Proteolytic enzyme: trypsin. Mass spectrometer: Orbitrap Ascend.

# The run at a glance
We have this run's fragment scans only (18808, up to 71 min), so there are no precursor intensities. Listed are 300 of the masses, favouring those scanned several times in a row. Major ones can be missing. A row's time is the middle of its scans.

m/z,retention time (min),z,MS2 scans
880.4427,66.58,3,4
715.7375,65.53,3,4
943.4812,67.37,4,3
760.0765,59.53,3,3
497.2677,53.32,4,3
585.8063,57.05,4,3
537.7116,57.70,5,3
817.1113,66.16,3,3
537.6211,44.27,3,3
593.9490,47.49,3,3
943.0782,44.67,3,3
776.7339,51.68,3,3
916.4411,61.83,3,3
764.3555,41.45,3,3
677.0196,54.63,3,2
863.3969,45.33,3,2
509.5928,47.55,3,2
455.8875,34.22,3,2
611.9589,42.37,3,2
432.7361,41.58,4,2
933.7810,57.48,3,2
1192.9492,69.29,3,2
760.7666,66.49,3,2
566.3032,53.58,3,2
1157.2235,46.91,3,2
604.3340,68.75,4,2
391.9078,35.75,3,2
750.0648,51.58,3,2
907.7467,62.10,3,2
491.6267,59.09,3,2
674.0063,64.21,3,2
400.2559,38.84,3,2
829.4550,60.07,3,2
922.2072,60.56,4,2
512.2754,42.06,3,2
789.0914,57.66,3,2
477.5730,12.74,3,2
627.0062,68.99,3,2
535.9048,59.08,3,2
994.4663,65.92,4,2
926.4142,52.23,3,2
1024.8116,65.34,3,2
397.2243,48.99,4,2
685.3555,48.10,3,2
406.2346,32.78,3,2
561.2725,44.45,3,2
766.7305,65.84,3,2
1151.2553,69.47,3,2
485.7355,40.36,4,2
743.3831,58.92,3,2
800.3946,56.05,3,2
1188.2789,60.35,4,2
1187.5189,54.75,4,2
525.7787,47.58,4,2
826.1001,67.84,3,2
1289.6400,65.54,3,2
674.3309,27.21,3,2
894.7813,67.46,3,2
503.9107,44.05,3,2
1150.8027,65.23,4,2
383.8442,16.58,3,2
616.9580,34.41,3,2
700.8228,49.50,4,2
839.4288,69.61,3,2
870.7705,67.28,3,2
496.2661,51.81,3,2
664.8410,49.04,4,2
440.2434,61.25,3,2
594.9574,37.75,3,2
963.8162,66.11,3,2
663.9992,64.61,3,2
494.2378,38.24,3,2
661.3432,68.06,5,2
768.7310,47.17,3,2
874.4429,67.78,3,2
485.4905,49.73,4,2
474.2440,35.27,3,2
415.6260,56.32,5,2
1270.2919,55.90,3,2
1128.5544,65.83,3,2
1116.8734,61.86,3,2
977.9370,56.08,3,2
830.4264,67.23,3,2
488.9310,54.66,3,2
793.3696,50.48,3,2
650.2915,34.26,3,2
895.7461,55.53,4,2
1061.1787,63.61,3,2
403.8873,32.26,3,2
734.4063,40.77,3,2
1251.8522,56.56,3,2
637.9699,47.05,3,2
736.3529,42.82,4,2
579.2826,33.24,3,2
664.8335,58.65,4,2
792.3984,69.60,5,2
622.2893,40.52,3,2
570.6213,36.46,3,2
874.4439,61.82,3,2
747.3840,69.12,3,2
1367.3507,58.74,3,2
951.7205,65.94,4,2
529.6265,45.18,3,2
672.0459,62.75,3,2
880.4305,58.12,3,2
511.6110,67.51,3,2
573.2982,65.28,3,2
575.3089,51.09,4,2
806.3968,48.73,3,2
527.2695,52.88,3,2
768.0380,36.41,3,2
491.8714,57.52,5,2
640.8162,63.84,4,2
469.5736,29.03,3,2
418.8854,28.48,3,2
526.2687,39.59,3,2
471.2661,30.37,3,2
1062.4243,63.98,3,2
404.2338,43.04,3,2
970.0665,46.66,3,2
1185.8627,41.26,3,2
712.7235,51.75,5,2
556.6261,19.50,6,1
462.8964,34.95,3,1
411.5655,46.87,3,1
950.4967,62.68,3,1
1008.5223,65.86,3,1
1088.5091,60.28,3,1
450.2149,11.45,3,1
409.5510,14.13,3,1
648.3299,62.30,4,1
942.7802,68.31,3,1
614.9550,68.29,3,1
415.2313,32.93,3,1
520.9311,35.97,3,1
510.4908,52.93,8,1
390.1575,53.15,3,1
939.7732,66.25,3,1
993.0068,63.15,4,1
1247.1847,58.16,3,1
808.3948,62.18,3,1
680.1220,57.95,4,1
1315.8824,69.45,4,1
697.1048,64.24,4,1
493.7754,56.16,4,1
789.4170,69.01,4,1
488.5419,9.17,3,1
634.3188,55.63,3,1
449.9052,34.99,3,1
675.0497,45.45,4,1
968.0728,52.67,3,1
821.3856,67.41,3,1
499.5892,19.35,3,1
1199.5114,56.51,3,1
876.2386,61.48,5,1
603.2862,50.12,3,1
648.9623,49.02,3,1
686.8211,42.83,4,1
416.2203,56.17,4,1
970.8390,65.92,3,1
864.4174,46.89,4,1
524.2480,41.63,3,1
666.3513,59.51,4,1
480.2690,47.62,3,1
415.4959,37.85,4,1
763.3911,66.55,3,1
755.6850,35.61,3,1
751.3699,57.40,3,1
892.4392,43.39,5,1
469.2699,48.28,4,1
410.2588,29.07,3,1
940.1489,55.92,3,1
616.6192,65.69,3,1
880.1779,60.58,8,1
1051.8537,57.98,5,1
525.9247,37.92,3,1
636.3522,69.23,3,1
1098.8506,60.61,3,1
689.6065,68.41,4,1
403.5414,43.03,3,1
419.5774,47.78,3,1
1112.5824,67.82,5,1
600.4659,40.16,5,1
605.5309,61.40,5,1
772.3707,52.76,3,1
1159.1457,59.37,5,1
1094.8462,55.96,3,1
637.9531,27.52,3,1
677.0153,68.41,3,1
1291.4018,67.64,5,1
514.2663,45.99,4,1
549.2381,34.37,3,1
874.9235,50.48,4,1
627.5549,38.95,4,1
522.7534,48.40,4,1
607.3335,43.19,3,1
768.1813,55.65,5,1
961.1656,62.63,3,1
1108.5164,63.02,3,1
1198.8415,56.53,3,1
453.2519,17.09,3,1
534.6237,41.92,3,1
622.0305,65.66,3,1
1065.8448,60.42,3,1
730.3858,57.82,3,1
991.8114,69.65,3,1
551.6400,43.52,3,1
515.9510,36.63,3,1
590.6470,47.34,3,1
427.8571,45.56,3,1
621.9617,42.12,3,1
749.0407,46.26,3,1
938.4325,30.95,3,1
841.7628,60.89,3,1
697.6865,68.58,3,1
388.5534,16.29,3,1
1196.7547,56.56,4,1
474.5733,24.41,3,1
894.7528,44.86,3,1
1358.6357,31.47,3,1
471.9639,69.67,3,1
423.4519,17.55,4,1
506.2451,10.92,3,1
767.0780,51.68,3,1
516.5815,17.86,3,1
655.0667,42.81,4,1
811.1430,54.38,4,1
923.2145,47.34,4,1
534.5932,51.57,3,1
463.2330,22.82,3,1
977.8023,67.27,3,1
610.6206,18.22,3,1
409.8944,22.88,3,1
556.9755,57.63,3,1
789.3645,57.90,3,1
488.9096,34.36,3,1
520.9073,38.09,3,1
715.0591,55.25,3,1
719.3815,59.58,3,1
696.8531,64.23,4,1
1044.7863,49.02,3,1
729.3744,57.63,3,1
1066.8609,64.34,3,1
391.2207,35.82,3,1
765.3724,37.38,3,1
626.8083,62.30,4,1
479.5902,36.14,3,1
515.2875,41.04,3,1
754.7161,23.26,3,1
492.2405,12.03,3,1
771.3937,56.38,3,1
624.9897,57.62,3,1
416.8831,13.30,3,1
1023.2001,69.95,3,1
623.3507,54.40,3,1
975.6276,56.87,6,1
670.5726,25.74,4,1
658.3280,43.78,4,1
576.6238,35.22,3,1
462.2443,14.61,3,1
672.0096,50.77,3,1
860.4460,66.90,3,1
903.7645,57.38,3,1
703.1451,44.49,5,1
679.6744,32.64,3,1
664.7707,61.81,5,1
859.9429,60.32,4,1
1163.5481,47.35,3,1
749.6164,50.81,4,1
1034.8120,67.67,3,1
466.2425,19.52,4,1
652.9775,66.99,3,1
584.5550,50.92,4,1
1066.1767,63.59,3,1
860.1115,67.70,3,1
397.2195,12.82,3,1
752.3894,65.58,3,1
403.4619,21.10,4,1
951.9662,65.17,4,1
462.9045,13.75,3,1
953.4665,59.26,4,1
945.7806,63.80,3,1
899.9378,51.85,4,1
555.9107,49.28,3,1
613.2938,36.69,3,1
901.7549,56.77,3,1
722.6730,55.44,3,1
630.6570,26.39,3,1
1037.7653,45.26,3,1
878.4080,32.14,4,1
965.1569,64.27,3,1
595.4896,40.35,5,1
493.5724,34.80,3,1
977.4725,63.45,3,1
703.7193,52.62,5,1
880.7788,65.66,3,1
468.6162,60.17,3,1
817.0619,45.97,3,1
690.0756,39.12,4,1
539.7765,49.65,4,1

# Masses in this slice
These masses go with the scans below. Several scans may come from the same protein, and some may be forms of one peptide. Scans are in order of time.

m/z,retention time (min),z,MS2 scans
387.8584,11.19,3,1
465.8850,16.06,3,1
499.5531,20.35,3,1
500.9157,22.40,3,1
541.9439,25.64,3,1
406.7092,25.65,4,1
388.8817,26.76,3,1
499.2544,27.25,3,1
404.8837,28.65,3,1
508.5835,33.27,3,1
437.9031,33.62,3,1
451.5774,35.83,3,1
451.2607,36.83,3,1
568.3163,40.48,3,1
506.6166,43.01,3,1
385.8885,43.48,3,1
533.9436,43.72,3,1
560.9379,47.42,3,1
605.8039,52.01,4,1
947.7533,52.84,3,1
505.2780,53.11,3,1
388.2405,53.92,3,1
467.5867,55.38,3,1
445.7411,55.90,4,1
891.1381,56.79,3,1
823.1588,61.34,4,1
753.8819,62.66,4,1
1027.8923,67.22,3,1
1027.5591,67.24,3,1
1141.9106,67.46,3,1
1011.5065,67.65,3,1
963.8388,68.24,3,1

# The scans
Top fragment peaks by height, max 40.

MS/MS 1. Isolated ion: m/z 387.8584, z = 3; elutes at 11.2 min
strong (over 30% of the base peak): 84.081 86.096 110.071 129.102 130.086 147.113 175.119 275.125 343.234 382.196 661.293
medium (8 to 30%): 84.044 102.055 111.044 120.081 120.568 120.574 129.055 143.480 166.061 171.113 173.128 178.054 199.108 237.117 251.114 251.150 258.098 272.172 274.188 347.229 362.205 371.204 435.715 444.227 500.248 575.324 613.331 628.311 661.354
What it could be:
1) HHPENEASIK, probability 0.90
Interpreted peaks: 86.096 imm L/I | 110.071 imm H | 84.081 imm K-NH3 | 129.102 y1-H2O | 147.113 y1 | 275.125 b2 | 130.086 y1-NH3 | 84.044 imm E-H2O | 661.354 y6 | 102.055 imm E | 444.227 y8++ | 347.229 y3 | 435.715 y8-NH3++ | 251.114 b4++

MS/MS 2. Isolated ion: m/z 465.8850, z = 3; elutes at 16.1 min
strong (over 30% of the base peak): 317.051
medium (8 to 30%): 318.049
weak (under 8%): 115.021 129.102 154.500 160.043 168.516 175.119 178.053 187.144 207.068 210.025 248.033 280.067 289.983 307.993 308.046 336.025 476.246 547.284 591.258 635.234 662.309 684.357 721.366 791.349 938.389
What it could be:
1) TLDKM[Oxidation]EDASVDR, probability 0.90
Interpreted peaks: 187.144 a2 | 591.258 y10++ | 476.246 y4 | 547.284 y5 | 175.119 y1 | 791.349 y7 | 662.309 y6 | 938.389 y8

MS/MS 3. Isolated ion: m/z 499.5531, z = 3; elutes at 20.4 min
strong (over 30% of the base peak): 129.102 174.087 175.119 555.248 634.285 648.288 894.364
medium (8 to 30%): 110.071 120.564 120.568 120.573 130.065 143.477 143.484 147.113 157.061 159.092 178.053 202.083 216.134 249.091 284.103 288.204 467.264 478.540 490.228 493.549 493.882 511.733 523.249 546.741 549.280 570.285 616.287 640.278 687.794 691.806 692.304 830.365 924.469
What it could be:
1) NSWSKDDDNM[Oxidation]LR, probability 0.99
Interpreted peaks: 555.248 y9++ | 648.288 y10++ | 894.364 y7 | 174.087 a2 | 175.119 y1 | 202.083 b2 | 493.882 parent-NH3+++ | 159.092 imm W | 549.280 y4 | 511.733 y8++ | 692.304 y11++ iso1 | 493.549 parent-H2O+++ | 546.741 y9-NH3++ | 523.249 y9-CH4SO++ | 830.365 y7-CH4SO | 691.806 y11++ | 616.287 y10-CH4SO++ | 288.204 y2 | 216.134 internal-SK

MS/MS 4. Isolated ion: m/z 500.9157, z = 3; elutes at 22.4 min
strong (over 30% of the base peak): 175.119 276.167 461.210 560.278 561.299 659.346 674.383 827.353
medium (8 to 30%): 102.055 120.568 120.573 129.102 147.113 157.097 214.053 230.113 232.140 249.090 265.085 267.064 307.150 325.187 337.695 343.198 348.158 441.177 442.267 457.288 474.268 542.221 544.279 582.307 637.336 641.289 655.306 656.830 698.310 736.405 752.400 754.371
What it could be:
1) STTHDVGEISNNVK, probability 0.99
Interpreted peaks: 561.299 y5 | 827.353 b8 | 674.383 y6 | 698.310 b7 | 542.221 b5 | 641.289 b6 | 129.102 y1-H2O | 474.268 y4 | 343.198 y3-NH3 | 147.113 y1 | 337.695 y6++ | 656.830 y12++ | 102.055 imm E

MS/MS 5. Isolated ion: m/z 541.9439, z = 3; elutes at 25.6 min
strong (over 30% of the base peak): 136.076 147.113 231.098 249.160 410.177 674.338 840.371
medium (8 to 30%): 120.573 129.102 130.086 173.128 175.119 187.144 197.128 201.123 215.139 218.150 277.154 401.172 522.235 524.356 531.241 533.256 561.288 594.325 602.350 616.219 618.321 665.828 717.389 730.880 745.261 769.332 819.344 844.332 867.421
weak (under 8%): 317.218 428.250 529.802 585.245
What it could be:
1) YLC[Carbamidomethyl]EVNKVEDAKR, probability 0.99
Interpreted peaks: 674.338 y11++ | 136.076 imm Y | 249.160 a2 | 730.880 y12++ | 618.321 y5 | 277.154 b2 | 717.389 y6 | 175.119 y1 | 594.325 y10++ | 665.828 y11-NH3++ | 529.802 y9++

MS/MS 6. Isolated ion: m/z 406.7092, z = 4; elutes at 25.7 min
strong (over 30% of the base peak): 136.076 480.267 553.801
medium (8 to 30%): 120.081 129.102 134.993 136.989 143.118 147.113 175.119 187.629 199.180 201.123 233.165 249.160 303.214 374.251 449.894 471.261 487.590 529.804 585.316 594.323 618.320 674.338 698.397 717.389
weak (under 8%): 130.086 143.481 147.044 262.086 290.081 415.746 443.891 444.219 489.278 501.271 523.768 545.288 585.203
The same neutral mass as scan 5, at another charge and at about the same time. Shared peaks include that scan's y1, y5, y6, y9++, y10++ and y11++.
What it could be:
1) YLC[Carbamidomethyl]EVNKVEDAKR, probability 0.99
Interpreted peaks: 136.076 imm Y | 480.267 y8++ | 187.629 y3++ | 585.316 y10-H2O++ | 449.894 y11+++ | 249.160 a2 | 618.320 y5 | 674.338 y11++ | 175.119 y1 | 717.389 y6 | 594.323 y10++ | 529.804 y9++ | 487.590 y12+++ | 303.214 y2 | 374.251 y3 | 290.081 internal-C[Carbamidomethyl]E | 489.278 y4 | 262.086 internal-C[Carbamidomethyl]E-CO

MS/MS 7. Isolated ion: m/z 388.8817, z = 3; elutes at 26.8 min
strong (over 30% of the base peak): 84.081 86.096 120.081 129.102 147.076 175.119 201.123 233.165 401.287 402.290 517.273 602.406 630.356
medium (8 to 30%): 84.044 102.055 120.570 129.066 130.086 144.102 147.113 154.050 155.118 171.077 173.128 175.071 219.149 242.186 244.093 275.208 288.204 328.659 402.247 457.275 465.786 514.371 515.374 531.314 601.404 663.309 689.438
What it could be:
1) SM[Oxidation]DLNTVLKK, probability 0.90
Interpreted peaks: 86.096 imm L/I | 129.102 y1-H2O | 84.081 imm K-NH3 | 147.113 y1 | 130.086 y1-NH3 | 275.208 y2 | 465.786 y8++ | 171.077 b2-CH4SO | 457.275 y8-NH3++

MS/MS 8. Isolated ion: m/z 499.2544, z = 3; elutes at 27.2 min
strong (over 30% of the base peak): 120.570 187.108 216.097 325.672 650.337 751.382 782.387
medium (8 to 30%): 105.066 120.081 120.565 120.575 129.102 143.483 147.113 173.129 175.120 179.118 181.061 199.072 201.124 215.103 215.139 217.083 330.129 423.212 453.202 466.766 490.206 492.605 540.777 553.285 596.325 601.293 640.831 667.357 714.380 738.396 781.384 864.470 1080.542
What it could be:
1) SQSLSEITPGPHSR, probability 0.99
Interpreted peaks: 650.337 y6 | 751.382 y7 | 216.097 b2 | 325.672 y6++ | 640.831 y12++ | 1080.542 y10 | 175.120 y1 | 864.470 y8 | 553.285 y5 | 199.072 b2-NH3 | 540.777 y10++

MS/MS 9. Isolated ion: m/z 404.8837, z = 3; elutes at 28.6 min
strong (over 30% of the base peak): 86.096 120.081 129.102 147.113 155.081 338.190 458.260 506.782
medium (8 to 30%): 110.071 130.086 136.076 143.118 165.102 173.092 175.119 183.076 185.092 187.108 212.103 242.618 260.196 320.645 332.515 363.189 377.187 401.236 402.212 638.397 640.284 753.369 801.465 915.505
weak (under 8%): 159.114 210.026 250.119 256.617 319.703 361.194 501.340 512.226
What it could be:
1) EAPNYHQIIK, probability 0.99
Interpreted peaks: 458.260 y7++ | 338.190 y8+++ | 506.782 y8++ | 86.096 imm L/I | 147.113 y1 | 129.102 y1-H2O | 130.086 y1-NH3 | 212.103 internal-PN | 638.397 y5 | 753.369 internal-PNYHQI | 173.092 a2 | 183.076 b2-H2O | 401.236 y6++ | 110.071 imm H | 640.284 internal-PNYHQ | 915.505 y7 | 260.196 y2 | 801.465 y6 | 136.076 imm Y | 501.340 y4 | 319.703 y5++ | 512.226 internal-PNYH

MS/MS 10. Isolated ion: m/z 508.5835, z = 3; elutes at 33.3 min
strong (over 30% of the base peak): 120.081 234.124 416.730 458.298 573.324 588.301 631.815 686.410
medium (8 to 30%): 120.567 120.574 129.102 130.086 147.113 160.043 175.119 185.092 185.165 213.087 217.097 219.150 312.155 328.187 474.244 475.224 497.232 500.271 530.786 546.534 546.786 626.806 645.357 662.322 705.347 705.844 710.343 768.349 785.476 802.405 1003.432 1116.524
What it could be:
1) NFSDIDTREDAIK, probability 0.99
Interpreted peaks: 631.815 y11++ | 234.124 a2 | 416.730 y7++ | 588.301 y10++ | 120.081 imm F | 147.113 y1 | 129.102 y1-H2O | 530.786 y9++ | 474.244 y8++ | 130.086 y1-NH3 | 475.224 b8++ | 705.347 y12++

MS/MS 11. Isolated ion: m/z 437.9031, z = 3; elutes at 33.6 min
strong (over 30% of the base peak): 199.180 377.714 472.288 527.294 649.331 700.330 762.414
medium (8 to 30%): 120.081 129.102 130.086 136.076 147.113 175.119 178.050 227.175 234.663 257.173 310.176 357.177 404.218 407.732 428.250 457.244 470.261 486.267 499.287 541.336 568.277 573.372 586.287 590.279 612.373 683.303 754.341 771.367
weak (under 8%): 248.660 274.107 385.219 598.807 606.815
What it could be:
1) VKEALANEFYK, probability 0.99
Interpreted peaks: 700.330 y5 | 310.176 y2 | 771.367 y6 | 129.102 y1-H2O | 754.341 y6-NH3 | 457.244 y3 | 147.113 y1 | 541.336 b5 | 586.287 y4 | 136.076 imm Y | 683.303 y5-NH3 | 428.250 b4 | 130.086 y1-NH3 | 120.081 imm F | 568.277 y4-H2O | 612.373 b6 | 606.815 y10++

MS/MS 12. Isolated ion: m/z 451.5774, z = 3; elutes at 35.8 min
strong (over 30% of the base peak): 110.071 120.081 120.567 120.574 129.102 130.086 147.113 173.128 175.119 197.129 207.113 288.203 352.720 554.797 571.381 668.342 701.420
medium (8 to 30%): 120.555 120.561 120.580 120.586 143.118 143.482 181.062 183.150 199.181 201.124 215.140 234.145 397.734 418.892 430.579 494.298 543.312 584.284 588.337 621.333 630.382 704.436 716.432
What it could be:
1) NM[Oxidation]HLHPLFLSK, probability 0.90
Interpreted peaks: 129.102 y1-H2O | 352.720 y6++ | 120.081 imm F | 147.113 y1 | 110.071 imm H | 130.086 y1-NH3 | 494.298 y4 | 704.436 y6 | 234.145 y2

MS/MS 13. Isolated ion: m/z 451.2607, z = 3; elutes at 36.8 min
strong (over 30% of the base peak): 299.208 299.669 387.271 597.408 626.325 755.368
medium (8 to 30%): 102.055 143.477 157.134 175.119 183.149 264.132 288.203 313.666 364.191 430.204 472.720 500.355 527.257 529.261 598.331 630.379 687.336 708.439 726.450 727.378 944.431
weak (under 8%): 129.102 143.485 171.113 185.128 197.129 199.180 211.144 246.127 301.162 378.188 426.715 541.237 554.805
What it could be:
1) SGREPVEPIVLR, probability 0.99
Interpreted peaks: 597.408 y5 | 755.368 b7 | 299.208 y5++ | 626.325 b6 | 387.271 y3 | 500.355 y4 | 264.132 b5++ | 175.119 y1 | 598.331 a6 | 527.257 b5 | 102.055 imm E | 708.439 y6-H2O | 183.149 internal-PI-CO | 430.204 b4 | 726.450 y6 | 288.203 y2 | 313.666 b6++ | 727.378 a7 | 378.188 b7++ | 211.144 internal-PI | 426.715 b8++ | 301.162 b3 | 197.129 internal-PV

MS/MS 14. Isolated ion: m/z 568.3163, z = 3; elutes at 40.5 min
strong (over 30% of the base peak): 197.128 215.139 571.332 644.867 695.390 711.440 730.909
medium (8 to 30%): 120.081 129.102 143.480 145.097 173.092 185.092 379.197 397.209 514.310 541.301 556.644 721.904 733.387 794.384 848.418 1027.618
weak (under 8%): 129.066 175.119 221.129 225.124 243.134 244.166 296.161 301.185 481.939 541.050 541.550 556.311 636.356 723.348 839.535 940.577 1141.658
What it could be:
1) EIATFNSTKPTVLGPK, probability 0.99
Interpreted peaks: 730.909 y14++ | 644.867 y12++ | 695.390 y13++ | 711.440 y7 | 215.139 a2 | 571.332 y11++ | 129.102 y1-H2O | 120.081 imm F | 721.904 y14-H2O++ | 145.097 internal-AT-CO | 397.209 b4-H2O | 514.310 y10++ | 173.092 internal-AT | 1027.618 y10 | 636.356 y12-NH3++ | 301.185 y3 | 940.577 y9 | 225.124 b2-H2O | 839.535 y8 | 1141.658 y11 | 243.134 b2 | 296.161 b3-H2O | 244.166 y2

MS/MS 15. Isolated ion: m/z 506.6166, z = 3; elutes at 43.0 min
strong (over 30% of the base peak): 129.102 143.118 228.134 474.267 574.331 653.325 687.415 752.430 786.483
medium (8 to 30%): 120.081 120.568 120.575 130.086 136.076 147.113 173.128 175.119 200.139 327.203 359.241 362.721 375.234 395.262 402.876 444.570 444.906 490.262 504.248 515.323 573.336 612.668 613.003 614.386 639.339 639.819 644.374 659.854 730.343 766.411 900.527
What it could be:
1) LKPEGNLLYDTVR, probability 0.99
Interpreted peaks: 653.325 y5 | 752.430 b7 | 490.262 y4 | 175.119 y1 | 375.234 y3 | 766.411 y6 | 136.076 imm Y

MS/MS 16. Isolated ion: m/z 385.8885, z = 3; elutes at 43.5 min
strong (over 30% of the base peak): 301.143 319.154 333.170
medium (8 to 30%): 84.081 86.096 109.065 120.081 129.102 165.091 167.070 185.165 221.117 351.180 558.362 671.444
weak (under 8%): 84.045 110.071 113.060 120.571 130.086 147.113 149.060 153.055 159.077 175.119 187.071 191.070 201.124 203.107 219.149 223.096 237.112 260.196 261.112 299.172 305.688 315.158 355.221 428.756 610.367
What it could be:
1) EGLFVHVLNK, probability 0.98
Interpreted peaks: 86.096 imm L/I | 120.081 imm F | 129.102 y1-H2O | 84.081 imm K-NH3 | 305.688 y5++ | 610.367 y5 | 110.071 imm H | 428.756 y7++ | 147.113 y1 | 355.221 y6++ | 130.086 y1-NH3 | 187.071 b2 | 84.045 imm E-H2O | 159.077 a2

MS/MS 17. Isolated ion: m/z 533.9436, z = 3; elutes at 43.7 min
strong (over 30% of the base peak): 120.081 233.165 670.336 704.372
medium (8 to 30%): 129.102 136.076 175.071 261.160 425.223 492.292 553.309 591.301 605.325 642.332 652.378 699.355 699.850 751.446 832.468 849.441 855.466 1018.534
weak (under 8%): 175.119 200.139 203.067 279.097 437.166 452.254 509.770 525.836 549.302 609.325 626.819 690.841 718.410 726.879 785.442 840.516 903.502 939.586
What it could be:
1) FISAYDAKPDFVAR, probability 0.99
Interpreted peaks: 670.336 y12++ | 233.165 a2 | 704.372 y6 | 120.081 imm F | 591.301 y10++ | 136.076 imm Y | 261.160 b2 | 832.468 y7 | 492.292 y4 | 1018.534 y9 | 903.502 y8 | 726.879 y13++ | 626.819 y11++ | 200.139 internal-AK | 175.119 y1 | 509.770 y9++ | 437.166 internal-SAYD | 452.254 y8++ | 279.097 internal-YD

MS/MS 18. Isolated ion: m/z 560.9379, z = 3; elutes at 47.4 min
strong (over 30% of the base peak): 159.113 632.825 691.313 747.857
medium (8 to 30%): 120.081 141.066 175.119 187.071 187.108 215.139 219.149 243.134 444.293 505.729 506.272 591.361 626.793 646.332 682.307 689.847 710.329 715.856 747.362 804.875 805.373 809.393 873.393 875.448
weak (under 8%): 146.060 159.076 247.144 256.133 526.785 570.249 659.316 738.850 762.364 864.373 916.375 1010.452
What it could be:
1) SVIELEHYGM[Oxidation]PFSR, probability 0.99
Interpreted peaks: 747.857 y12++ | 159.113 a2 | 691.313 y11++ | 715.856 y12-CH4SO++ | 626.793 y10++ | 187.108 b2 | 506.272 y4 | 710.329 y6 | 873.393 y7 | 120.081 imm F | 243.134 internal-IE | 809.393 y7-CH4SO | 505.729 y8++ | 682.307 y11-H2O++ | 215.139 internal-IE-CO | 175.119 y1 | 646.332 y6-CH4SO | 659.316 y11-CH4SO++ | 738.850 y12-H2O++ | 1010.452 y8 | 570.249 y9++

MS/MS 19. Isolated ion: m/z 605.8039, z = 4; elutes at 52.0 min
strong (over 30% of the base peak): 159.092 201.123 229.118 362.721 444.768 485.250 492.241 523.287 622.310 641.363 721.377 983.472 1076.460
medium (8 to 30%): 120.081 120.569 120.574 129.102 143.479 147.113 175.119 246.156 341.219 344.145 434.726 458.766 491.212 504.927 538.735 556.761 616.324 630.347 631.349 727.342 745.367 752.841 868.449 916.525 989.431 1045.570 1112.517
What it could be:
1) [Carbamidomethyl]-FEKQNNLVTEDEPKTDQSLK, probability 0.20
2) FEK[Carbamidomethyl]QNNLVTEDEPKTDQSLK, probability 0.10
3) none of these, probability 0.70
Interpreted peaks (first sequence): 622.310 b10-NH3++ | 523.287 y9++ | 485.250 internal-KQNN | 120.081 imm F | 147.113 y1 | 458.766 y8++ | 916.525 y8 | 1045.570 y9

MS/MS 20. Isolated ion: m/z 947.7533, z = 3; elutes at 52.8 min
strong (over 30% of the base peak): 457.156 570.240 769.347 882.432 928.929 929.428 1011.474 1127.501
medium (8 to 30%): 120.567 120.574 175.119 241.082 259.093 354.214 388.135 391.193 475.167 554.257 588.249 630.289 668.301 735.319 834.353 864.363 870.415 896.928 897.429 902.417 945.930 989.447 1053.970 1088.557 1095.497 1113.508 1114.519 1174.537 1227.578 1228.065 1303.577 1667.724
What it could be:
1) [Acetyl]-SEESLFESSPQKM[Oxidation]EYEITNYSER, probability 0.99
Interpreted peaks: 769.347 y6 | 882.432 y7 | 1127.501 y18++ | 457.156 b4-H2O | 1011.474 y8 | 570.240 b5-H2O | 902.417 y14++ | 1174.537 y9 | 241.082 b2-H2O | 668.301 y5 | 1053.970 y17++ | 989.447 y16++ | 475.167 b4 | 588.249 b5 | 388.135 b3 | 735.319 b6 | 1095.497 y18-CH4SO++ | 870.415 y14-CH4SO++ | 554.257 y4 | 391.193 y3 | 354.214 internal-PQK | 1667.724 b14 | 175.119 y1 | 834.353 b14++ | 1303.577 y10 | 630.289 internal-PQKM[Oxidation]E | 945.930 y15++ | 864.363 b7 | 259.093 b2

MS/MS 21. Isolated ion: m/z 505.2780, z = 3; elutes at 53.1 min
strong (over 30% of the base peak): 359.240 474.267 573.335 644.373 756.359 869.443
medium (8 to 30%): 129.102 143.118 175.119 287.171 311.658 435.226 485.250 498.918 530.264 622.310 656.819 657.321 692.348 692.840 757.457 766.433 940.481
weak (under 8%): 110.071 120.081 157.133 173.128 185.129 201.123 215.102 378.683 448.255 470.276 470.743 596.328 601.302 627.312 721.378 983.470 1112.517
What it could be: unknown

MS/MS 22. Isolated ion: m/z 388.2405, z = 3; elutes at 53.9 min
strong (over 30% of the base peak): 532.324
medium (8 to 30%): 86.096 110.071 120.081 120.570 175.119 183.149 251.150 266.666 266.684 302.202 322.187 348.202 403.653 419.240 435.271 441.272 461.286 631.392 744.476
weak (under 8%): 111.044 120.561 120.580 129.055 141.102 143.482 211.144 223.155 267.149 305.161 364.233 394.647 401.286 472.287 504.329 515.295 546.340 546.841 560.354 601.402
What it could be:
1) APLHIVPLFR, probability 0.99
Interpreted peaks: 532.324 b5 | 266.666 b5++ | 631.392 b6 | 120.081 imm F | 744.476 y6 | 86.096 imm L/I | 175.119 y1 | 419.240 b4 | 348.202 internal-PLH | 110.071 imm H | 435.271 y3 | 441.272 y7++ | 322.187 y2 | 251.150 internal-LH | 461.286 internal-PLHI | 183.149 internal-PL-CO | 504.329 a5 | 515.295 y4-NH3 | 223.155 internal-LH-CO | 305.161 y2-NH3 | 560.354 internal-PLHIV | 211.144 internal-PL | 364.233 internal-LHI | 546.841 y9++ iso1 | 141.102 a2 | 546.340 y9++

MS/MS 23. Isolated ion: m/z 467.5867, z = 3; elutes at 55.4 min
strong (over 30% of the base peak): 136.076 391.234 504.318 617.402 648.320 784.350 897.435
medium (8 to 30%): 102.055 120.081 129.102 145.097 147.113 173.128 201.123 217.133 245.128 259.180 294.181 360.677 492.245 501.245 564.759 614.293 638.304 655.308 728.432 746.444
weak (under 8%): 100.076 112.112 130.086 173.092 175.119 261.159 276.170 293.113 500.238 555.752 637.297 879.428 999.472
What it could be:
1) KFSEYELLPFK, probability 0.99
Interpreted peaks: 391.234 y3 | 136.076 imm Y | 784.350 b6 | 617.402 y5 | 897.435 b7 | 504.318 y4 | 655.308 b5 | 492.245 b4 | 147.113 y1 | 294.181 y2 | 129.102 y1-H2O | 120.081 imm F | 217.133 internal-PF-CO | 102.055 imm E | 746.444 y6 | 245.128 internal-PF | 728.432 y6-H2O | 130.086 y1-NH3 | 637.297 b5-H2O | 879.428 b7-H2O | 276.170 b2 | 293.113 internal-EY

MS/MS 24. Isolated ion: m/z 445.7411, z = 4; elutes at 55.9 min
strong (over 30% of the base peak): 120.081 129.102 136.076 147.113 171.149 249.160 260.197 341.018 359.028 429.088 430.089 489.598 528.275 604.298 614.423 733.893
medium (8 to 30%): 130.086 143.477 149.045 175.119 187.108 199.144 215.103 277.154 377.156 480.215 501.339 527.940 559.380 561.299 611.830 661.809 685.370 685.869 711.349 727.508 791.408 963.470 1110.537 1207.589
What it could be:
1) VVDPFTRKEWFDIK, probability 0.99
Interpreted peaks: 260.197 y2 | 489.598 y11+++ | 733.893 y11++ | 171.149 a2 | 147.113 y1 | 129.102 y1-H2O | 120.081 imm F | 528.275 b9-NH3++ | 685.869 y10++ iso1 | 685.370 y10++ | 527.940 y12+++ | 130.086 y1-NH3 | 611.830 y9++ | 199.144 b2 | 791.408 y12++

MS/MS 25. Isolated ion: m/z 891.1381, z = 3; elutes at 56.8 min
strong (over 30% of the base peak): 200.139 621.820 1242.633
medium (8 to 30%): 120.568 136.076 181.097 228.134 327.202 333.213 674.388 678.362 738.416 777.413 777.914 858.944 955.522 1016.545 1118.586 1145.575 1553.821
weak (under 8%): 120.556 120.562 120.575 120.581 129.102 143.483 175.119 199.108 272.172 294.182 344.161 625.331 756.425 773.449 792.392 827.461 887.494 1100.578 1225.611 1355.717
What it could be:
1) NIVGSATIAQYPTLPEENVNNISVK, probability 0.99
Interpreted peaks: 1242.633 y11 | 621.820 y11++ | 200.139 a2 | 1553.821 y14 | 228.134 b2 | 777.914 y14++ iso1 | 1118.586 b11 | 777.413 y14++ | 136.076 imm Y | 333.213 y3 | 955.522 b10 | 181.097 internal-PT-H2O | 858.944 y15++ | 674.388 y6 | 738.416 b8-H2O | 1016.545 y9 | 1145.575 y10 | 678.362 y12++ | 327.202 b3 | 1100.578 b11-H2O | 1225.611 y11-NH3 | 827.461 b9 | 756.425 b8 | 773.449 y7 | 1355.717 y12 | 199.108 internal-PT | 887.494 y8 | 129.102 y1-H2O | 625.331 b7-H2O

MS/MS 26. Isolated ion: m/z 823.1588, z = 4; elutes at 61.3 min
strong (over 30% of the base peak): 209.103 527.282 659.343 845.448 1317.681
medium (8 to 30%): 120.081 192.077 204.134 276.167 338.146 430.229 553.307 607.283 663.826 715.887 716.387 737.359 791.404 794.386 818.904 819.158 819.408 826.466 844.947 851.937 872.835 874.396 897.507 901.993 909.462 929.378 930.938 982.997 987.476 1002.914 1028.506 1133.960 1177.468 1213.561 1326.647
What it could be: not identified

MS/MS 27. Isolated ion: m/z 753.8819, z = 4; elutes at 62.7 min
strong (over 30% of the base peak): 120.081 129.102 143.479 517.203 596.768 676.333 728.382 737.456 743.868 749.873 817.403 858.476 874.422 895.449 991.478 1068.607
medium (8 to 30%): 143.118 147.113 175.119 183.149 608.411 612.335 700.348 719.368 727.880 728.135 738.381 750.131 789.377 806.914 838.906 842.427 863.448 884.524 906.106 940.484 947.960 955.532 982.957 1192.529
What it could be:
1) GLKPIVEFM[Oxidation]SFNFSM[Oxidation]QAIDHVVNSAAK, probability 0.90
Interpreted peaks: 120.081 imm F | 129.102 y1-H2O | 874.422 y16++ | 737.456 b7 | 991.478 y18++ | 743.868 y14++ | 817.403 y15++ | 947.960 y17++ | 700.348 y13++ | 608.411 b6 | 884.524 b8 | 143.118 a2 | 147.113 y1 | 982.957 y18-NH3++ | 940.484 y9 | 842.427 y16-CH4SO++

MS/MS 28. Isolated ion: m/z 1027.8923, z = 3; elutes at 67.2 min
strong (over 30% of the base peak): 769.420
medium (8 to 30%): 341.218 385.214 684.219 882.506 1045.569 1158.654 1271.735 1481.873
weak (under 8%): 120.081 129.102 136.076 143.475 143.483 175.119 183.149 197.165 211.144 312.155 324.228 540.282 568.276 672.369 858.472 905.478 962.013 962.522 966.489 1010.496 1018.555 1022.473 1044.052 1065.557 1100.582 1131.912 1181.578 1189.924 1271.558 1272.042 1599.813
What it could be:
1) YGSFIVDALVDYKQPIIIYIPPTGELR as its M+1 isotope, probability 0.90
Interpreted peaks: 769.420 y7 | 1045.569 y9 | 1158.654 y10 | 882.506 y8 | 385.214 y7++ | 1271.735 y11 | 1481.873 y13 | 1599.813 b14 | 175.119 y1 | 136.076 imm Y | 962.522 b17++ iso1 | 120.081 imm F | 1018.555 b18++ | 1065.557 b10 | 905.478 b16++ | 966.489 b9 | 540.282 a5 | 324.228 internal-PII | 568.276 b5 | 962.013 b17++ | 672.369 y6 | 183.149 internal-PI-CO | 211.144 internal-PI

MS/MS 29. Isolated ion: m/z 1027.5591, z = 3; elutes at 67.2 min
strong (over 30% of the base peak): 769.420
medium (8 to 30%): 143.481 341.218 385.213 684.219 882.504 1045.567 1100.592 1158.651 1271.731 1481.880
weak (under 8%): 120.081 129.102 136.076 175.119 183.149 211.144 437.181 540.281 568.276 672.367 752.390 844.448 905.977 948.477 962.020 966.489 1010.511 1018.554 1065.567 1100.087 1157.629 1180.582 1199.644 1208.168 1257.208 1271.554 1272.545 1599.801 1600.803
What it could be:
1) YGSFIVDALVDYKQPIIIYIPPTGELR, probability 0.90
Interpreted peaks: 769.420 y7 | 1045.567 y9 | 882.504 y8 | 1158.651 y10 | 1271.731 y11 | 385.213 y7++ | 1481.880 y13 | 1100.592 b19++ iso1 | 120.081 imm F | 175.119 y1 | 1600.803 b14 iso1 | 136.076 imm Y | 962.020 b17++ | 1599.801 b14 | 540.281 a5 | 966.489 b9 | 568.276 b5 | 1257.208 y22++ | 672.367 y6 | 1180.582 b11 | 1018.554 b18++ | 211.144 internal-PI | 1100.087 b19++ | 183.149 internal-PI-CO | 752.390 y7-NH3 | 948.477 b9-H2O | 437.181 b4-H2O | 1065.567 b10

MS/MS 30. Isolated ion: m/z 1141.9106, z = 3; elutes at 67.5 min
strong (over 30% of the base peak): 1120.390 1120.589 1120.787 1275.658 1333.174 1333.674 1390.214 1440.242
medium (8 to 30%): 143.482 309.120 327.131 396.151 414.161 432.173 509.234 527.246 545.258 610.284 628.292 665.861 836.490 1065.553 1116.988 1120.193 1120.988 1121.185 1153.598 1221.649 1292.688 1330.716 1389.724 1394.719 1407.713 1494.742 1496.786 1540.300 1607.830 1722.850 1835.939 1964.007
What it could be:
1) ESQSITLDPFQTIQLDISDAGVNDLETAFKK, probability 0.99
Interpreted peaks: 1440.242 y26++ | 1275.658 y23++ | 1333.674 y24++ iso1 | 1333.174 y24++ | 1390.214 y25++ iso1 | 414.161 b4-H2O | 527.246 b5-H2O | 1494.742 y14 | 1389.724 y25++ | 1722.850 y16 | 1292.688 y12 | 327.131 b3-H2O | 1496.786 y27++ | 628.292 b6-H2O | 1540.300 y28++ | 1835.939 y17 | 1221.649 y11 | 1153.598 y21++ | 1964.007 y18 | 432.173 b4 | 1607.830 y15 | 1065.553 y9 | 545.258 b5 | 1407.713 y13 | 836.490 y7

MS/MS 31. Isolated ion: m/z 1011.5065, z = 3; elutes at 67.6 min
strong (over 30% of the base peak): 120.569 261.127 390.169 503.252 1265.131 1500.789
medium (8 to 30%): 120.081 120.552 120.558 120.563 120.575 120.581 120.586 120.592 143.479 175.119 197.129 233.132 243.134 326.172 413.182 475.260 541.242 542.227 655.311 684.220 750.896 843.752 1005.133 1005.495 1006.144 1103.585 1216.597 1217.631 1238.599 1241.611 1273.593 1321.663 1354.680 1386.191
What it could be:
1) M[Oxidation]IEIPWEELC[Carbamidomethyl]TIPSVNPFHSFVEIK as its M+1 isotope, probability 0.90
Interpreted peaks: 1265.131 y21++ | 390.169 b3 | 1500.789 y13 | 261.127 b2 | 503.252 b4 | 233.132 a2 | 1103.585 y9 | 750.896 y13++ | 475.260 a4 | 542.227 internal-PWEE | 1217.631 y10 | 120.081 imm F | 1386.191 y23++ | 1321.663 y22++ | 1005.495 parent-NH3+++ | 413.182 internal-PWE | 326.172 b3-CH4SO | 655.311 internal-PWEEL | 1216.597 y20++ | 243.134 internal-IE | 197.129 b2-CH4SO

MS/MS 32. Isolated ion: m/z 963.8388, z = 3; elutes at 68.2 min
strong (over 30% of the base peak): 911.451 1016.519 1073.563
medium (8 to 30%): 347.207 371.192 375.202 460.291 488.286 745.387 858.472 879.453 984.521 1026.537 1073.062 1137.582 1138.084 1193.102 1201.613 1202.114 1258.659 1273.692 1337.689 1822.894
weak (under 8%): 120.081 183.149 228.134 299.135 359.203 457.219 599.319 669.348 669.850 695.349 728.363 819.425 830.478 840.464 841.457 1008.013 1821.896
What it could be: none found

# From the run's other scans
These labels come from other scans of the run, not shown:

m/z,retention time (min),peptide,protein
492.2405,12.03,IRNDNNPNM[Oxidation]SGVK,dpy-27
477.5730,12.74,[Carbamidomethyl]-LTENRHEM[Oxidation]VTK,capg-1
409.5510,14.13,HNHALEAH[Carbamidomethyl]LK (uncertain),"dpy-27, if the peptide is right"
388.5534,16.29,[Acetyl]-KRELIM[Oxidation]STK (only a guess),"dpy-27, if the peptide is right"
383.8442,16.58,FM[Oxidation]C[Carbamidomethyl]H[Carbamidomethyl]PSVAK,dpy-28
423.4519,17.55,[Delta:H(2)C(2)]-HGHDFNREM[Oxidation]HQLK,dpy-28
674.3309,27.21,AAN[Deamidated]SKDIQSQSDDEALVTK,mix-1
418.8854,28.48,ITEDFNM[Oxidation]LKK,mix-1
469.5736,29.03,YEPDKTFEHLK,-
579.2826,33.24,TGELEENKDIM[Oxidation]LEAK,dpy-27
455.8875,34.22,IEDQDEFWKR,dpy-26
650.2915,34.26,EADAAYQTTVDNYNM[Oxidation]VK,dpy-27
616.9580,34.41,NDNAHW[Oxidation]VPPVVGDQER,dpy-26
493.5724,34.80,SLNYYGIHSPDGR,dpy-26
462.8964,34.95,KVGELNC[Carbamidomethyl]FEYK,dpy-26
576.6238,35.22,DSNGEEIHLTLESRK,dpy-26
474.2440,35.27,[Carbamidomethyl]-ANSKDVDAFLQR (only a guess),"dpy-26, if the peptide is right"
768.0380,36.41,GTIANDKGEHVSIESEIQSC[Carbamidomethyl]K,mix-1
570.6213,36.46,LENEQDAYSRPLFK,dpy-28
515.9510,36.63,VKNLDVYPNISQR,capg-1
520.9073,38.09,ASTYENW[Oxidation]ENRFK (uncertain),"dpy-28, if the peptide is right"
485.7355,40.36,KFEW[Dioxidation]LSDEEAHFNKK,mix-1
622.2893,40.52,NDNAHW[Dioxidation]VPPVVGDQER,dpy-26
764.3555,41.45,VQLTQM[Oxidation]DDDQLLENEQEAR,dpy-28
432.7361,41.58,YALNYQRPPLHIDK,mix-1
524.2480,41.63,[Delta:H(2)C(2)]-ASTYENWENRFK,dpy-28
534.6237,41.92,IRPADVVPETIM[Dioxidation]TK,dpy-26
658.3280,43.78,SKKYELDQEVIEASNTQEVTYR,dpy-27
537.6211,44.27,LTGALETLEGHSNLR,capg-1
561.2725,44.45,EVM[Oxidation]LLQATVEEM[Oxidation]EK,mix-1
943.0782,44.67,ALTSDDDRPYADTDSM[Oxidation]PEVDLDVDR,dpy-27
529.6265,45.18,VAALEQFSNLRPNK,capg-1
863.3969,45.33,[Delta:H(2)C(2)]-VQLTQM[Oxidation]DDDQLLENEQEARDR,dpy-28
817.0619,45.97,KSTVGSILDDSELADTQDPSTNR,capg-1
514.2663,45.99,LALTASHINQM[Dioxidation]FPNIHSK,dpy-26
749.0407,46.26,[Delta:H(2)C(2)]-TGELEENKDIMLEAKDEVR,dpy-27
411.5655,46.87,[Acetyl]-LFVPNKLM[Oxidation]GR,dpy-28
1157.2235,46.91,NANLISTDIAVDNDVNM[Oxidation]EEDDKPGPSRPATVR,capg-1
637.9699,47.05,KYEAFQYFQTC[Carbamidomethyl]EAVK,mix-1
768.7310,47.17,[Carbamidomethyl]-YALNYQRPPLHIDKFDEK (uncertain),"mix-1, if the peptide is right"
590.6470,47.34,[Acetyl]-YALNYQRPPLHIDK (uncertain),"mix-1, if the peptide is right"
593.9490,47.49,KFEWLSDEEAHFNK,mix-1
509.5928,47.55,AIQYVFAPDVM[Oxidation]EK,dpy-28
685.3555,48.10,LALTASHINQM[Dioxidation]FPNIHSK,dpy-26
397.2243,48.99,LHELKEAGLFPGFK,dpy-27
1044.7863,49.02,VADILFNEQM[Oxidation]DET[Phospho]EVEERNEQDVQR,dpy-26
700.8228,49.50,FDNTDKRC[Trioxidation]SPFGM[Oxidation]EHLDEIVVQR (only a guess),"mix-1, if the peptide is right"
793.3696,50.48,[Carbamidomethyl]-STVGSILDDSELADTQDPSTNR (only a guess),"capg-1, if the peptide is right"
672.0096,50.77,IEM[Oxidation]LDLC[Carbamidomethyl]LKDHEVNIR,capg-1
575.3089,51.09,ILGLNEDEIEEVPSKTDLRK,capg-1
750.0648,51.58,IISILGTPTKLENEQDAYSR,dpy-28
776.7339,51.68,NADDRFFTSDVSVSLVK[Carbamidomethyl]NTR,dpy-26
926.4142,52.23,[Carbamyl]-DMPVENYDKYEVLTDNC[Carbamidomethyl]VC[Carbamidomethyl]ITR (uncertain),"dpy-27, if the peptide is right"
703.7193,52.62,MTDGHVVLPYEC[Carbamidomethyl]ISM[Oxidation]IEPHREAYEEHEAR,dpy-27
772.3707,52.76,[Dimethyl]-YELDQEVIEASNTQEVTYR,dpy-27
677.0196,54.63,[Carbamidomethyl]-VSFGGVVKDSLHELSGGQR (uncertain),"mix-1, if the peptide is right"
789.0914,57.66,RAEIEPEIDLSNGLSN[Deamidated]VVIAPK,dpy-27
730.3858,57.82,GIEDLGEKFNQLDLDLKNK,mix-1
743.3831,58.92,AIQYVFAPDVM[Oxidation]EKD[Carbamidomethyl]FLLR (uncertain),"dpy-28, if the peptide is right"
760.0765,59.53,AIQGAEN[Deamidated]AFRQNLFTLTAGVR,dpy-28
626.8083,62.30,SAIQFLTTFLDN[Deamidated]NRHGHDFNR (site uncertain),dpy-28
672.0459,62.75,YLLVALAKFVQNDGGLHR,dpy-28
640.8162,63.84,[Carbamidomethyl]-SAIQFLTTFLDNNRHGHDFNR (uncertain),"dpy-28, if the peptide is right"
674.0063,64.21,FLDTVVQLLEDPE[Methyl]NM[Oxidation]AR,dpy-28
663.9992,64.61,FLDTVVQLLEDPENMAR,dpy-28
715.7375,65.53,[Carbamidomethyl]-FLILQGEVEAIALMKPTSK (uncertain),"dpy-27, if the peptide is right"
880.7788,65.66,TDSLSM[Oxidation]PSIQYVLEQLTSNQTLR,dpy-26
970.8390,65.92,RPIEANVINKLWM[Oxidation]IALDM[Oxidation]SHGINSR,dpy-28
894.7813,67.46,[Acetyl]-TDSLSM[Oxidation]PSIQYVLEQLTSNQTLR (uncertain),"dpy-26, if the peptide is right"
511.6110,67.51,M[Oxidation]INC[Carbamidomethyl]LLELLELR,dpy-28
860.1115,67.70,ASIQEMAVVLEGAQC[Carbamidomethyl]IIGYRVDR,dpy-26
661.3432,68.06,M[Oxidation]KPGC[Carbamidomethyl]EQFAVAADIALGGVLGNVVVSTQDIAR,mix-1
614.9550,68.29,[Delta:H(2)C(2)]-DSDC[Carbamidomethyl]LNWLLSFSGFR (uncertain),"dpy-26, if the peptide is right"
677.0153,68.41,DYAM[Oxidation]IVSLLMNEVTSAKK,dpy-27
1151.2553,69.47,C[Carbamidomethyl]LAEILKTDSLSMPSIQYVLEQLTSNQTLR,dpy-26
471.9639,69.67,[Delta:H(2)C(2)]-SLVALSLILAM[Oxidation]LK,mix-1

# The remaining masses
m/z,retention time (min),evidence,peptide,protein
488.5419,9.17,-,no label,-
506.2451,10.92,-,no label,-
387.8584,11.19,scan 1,HHPENEASIK,-
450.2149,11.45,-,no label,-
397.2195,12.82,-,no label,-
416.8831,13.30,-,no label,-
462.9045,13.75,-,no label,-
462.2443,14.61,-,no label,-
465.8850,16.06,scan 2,TLDKM[Oxidation]EDASVDR,-
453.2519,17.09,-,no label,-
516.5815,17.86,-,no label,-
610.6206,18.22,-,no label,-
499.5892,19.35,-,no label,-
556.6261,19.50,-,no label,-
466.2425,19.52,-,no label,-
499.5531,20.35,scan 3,NSWSKDDDNM[Oxidation]LR,-
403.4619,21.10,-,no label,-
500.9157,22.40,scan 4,STTHDVGEISNNVK,-
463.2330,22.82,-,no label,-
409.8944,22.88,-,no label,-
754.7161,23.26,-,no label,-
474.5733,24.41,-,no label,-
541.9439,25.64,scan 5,YLC[Carbamidomethyl]EVNKVEDAKR,-
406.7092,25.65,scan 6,YLC[Carbamidomethyl]EVNKVEDAKR,-
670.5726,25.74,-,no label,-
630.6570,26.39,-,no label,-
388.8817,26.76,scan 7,SM[Oxidation]DLNTVLKK,-
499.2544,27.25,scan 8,SQSLSEITPGPHSR,-
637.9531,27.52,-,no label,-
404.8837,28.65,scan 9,EAPNYHQIIK,-
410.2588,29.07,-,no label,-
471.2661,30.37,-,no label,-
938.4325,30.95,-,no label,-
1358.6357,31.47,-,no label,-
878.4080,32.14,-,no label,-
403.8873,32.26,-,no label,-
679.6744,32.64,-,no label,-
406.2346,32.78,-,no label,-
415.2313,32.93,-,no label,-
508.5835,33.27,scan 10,NFSDIDTREDAIK,-
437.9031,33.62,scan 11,VKEALANEFYK,-
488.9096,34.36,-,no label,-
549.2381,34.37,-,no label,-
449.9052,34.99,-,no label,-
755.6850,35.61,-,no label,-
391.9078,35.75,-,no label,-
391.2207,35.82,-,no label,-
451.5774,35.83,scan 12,NM[Oxidation]HLHPLFLSK,-
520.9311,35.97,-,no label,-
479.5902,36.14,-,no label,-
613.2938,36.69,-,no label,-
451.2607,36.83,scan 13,SGREPVEPIVLR,-
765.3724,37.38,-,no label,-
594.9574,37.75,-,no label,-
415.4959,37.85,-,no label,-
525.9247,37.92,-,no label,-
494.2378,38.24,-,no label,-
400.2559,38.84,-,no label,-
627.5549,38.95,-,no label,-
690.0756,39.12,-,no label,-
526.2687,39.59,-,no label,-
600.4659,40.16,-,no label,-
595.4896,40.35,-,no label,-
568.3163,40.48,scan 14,EIATFNSTKPTVLGPK,-
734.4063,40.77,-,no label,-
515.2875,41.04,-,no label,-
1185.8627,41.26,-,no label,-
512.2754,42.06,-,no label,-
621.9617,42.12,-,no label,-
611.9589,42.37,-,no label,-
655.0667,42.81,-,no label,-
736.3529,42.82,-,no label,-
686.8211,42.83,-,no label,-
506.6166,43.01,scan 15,LKPEGNLLYDTVR,-
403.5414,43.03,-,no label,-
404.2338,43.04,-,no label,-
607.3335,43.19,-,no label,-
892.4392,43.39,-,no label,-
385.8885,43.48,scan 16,EGLFVHVLNK,-
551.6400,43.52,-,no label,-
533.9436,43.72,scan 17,FISAYDAKPDFVAR,-
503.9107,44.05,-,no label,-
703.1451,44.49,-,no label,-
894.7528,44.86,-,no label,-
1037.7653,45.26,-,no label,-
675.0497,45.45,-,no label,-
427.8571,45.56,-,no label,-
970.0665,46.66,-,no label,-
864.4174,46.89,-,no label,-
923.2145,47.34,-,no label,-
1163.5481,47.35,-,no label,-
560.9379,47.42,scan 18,SVIELEHYGM[Oxidation]PFSR,-
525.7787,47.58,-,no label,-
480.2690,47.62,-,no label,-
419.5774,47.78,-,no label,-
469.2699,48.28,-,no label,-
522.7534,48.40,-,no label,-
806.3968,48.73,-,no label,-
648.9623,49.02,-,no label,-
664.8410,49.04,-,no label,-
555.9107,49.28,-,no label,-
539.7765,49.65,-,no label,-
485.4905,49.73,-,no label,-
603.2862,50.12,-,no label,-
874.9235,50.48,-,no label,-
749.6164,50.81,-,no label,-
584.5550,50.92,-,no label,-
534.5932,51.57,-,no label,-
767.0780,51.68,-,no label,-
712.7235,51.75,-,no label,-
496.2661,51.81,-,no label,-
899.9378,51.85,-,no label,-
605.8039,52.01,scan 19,[Carbamidomethyl]-FEKQNNLVTEDEPKTDQSLK (only a guess),-
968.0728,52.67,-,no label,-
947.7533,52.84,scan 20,[Acetyl]-SEESLFESSPQKM[Oxidation]EYEITNYSER,-
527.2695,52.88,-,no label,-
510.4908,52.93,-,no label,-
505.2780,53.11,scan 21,no label,-
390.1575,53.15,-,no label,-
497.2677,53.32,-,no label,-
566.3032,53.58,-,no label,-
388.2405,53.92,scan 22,APLHIVPLFR,-
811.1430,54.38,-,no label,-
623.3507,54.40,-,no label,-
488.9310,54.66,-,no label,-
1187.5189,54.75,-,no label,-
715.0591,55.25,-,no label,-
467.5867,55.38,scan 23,KFSEYELLPFK,-
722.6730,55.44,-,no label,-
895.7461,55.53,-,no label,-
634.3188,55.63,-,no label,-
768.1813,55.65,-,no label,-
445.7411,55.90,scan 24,VVDPFTRKEWFDIK,-
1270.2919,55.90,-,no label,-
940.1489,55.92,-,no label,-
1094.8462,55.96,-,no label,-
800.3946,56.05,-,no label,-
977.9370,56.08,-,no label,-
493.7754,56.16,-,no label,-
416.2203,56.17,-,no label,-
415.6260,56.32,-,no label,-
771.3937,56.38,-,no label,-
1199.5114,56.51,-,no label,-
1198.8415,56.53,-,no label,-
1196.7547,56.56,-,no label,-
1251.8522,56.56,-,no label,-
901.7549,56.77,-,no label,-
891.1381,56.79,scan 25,NIVGSATIAQYPTLPEENVNNISVK,-
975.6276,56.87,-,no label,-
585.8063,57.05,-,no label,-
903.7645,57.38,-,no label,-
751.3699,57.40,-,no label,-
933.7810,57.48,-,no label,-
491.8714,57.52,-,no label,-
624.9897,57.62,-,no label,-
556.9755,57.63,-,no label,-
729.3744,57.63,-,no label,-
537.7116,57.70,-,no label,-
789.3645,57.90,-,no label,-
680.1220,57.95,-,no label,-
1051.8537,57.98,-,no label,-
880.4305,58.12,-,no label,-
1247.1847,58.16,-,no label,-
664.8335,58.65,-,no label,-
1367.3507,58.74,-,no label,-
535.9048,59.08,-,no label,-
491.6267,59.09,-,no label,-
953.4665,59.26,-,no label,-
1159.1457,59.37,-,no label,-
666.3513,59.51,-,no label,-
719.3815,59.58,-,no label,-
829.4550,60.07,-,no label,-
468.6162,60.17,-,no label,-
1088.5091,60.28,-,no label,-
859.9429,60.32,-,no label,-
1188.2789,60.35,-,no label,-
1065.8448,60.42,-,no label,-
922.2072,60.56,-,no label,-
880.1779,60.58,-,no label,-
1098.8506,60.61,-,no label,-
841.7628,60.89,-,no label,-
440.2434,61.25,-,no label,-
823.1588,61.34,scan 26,no label,-
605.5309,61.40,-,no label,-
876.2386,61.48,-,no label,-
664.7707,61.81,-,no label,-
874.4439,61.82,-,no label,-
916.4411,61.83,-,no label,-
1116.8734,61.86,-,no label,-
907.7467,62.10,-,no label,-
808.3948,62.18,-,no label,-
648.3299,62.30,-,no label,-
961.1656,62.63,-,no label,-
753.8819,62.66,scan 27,GLKPIVEFM[Oxidation]SFNFSM[Oxidation]QAIDHVVNSAAK,-
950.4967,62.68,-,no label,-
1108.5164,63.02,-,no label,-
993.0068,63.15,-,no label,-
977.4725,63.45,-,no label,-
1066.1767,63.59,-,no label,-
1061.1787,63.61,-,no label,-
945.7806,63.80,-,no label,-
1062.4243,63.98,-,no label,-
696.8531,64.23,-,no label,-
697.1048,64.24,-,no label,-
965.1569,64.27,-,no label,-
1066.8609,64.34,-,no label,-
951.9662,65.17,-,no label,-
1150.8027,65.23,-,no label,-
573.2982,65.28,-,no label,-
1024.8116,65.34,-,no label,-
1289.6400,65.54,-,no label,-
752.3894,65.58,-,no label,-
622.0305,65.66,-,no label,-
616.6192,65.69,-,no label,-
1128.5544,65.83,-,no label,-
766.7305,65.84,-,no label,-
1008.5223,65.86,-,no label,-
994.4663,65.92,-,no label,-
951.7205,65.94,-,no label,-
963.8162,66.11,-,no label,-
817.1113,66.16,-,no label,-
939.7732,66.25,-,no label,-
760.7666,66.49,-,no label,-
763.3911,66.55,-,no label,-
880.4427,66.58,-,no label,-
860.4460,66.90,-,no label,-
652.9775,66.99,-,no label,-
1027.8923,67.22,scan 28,YGSFIVDALVDYKQPIIIYIPPTGELR as its M+1 isotope,-
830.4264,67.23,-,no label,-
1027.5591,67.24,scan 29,YGSFIVDALVDYKQPIIIYIPPTGELR,-
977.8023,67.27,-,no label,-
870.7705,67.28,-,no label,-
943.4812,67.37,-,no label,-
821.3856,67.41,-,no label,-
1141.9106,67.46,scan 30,ESQSITLDPFQTIQLDISDAGVNDLETAFKK,-
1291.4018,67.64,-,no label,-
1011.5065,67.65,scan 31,M[Oxidation]IEIPWEELC[Carbamidomethyl]TIPSVNPFHSFVEIK as its M+1 isotope,-
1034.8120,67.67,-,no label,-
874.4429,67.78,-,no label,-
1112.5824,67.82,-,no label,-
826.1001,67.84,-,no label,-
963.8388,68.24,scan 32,no label,-
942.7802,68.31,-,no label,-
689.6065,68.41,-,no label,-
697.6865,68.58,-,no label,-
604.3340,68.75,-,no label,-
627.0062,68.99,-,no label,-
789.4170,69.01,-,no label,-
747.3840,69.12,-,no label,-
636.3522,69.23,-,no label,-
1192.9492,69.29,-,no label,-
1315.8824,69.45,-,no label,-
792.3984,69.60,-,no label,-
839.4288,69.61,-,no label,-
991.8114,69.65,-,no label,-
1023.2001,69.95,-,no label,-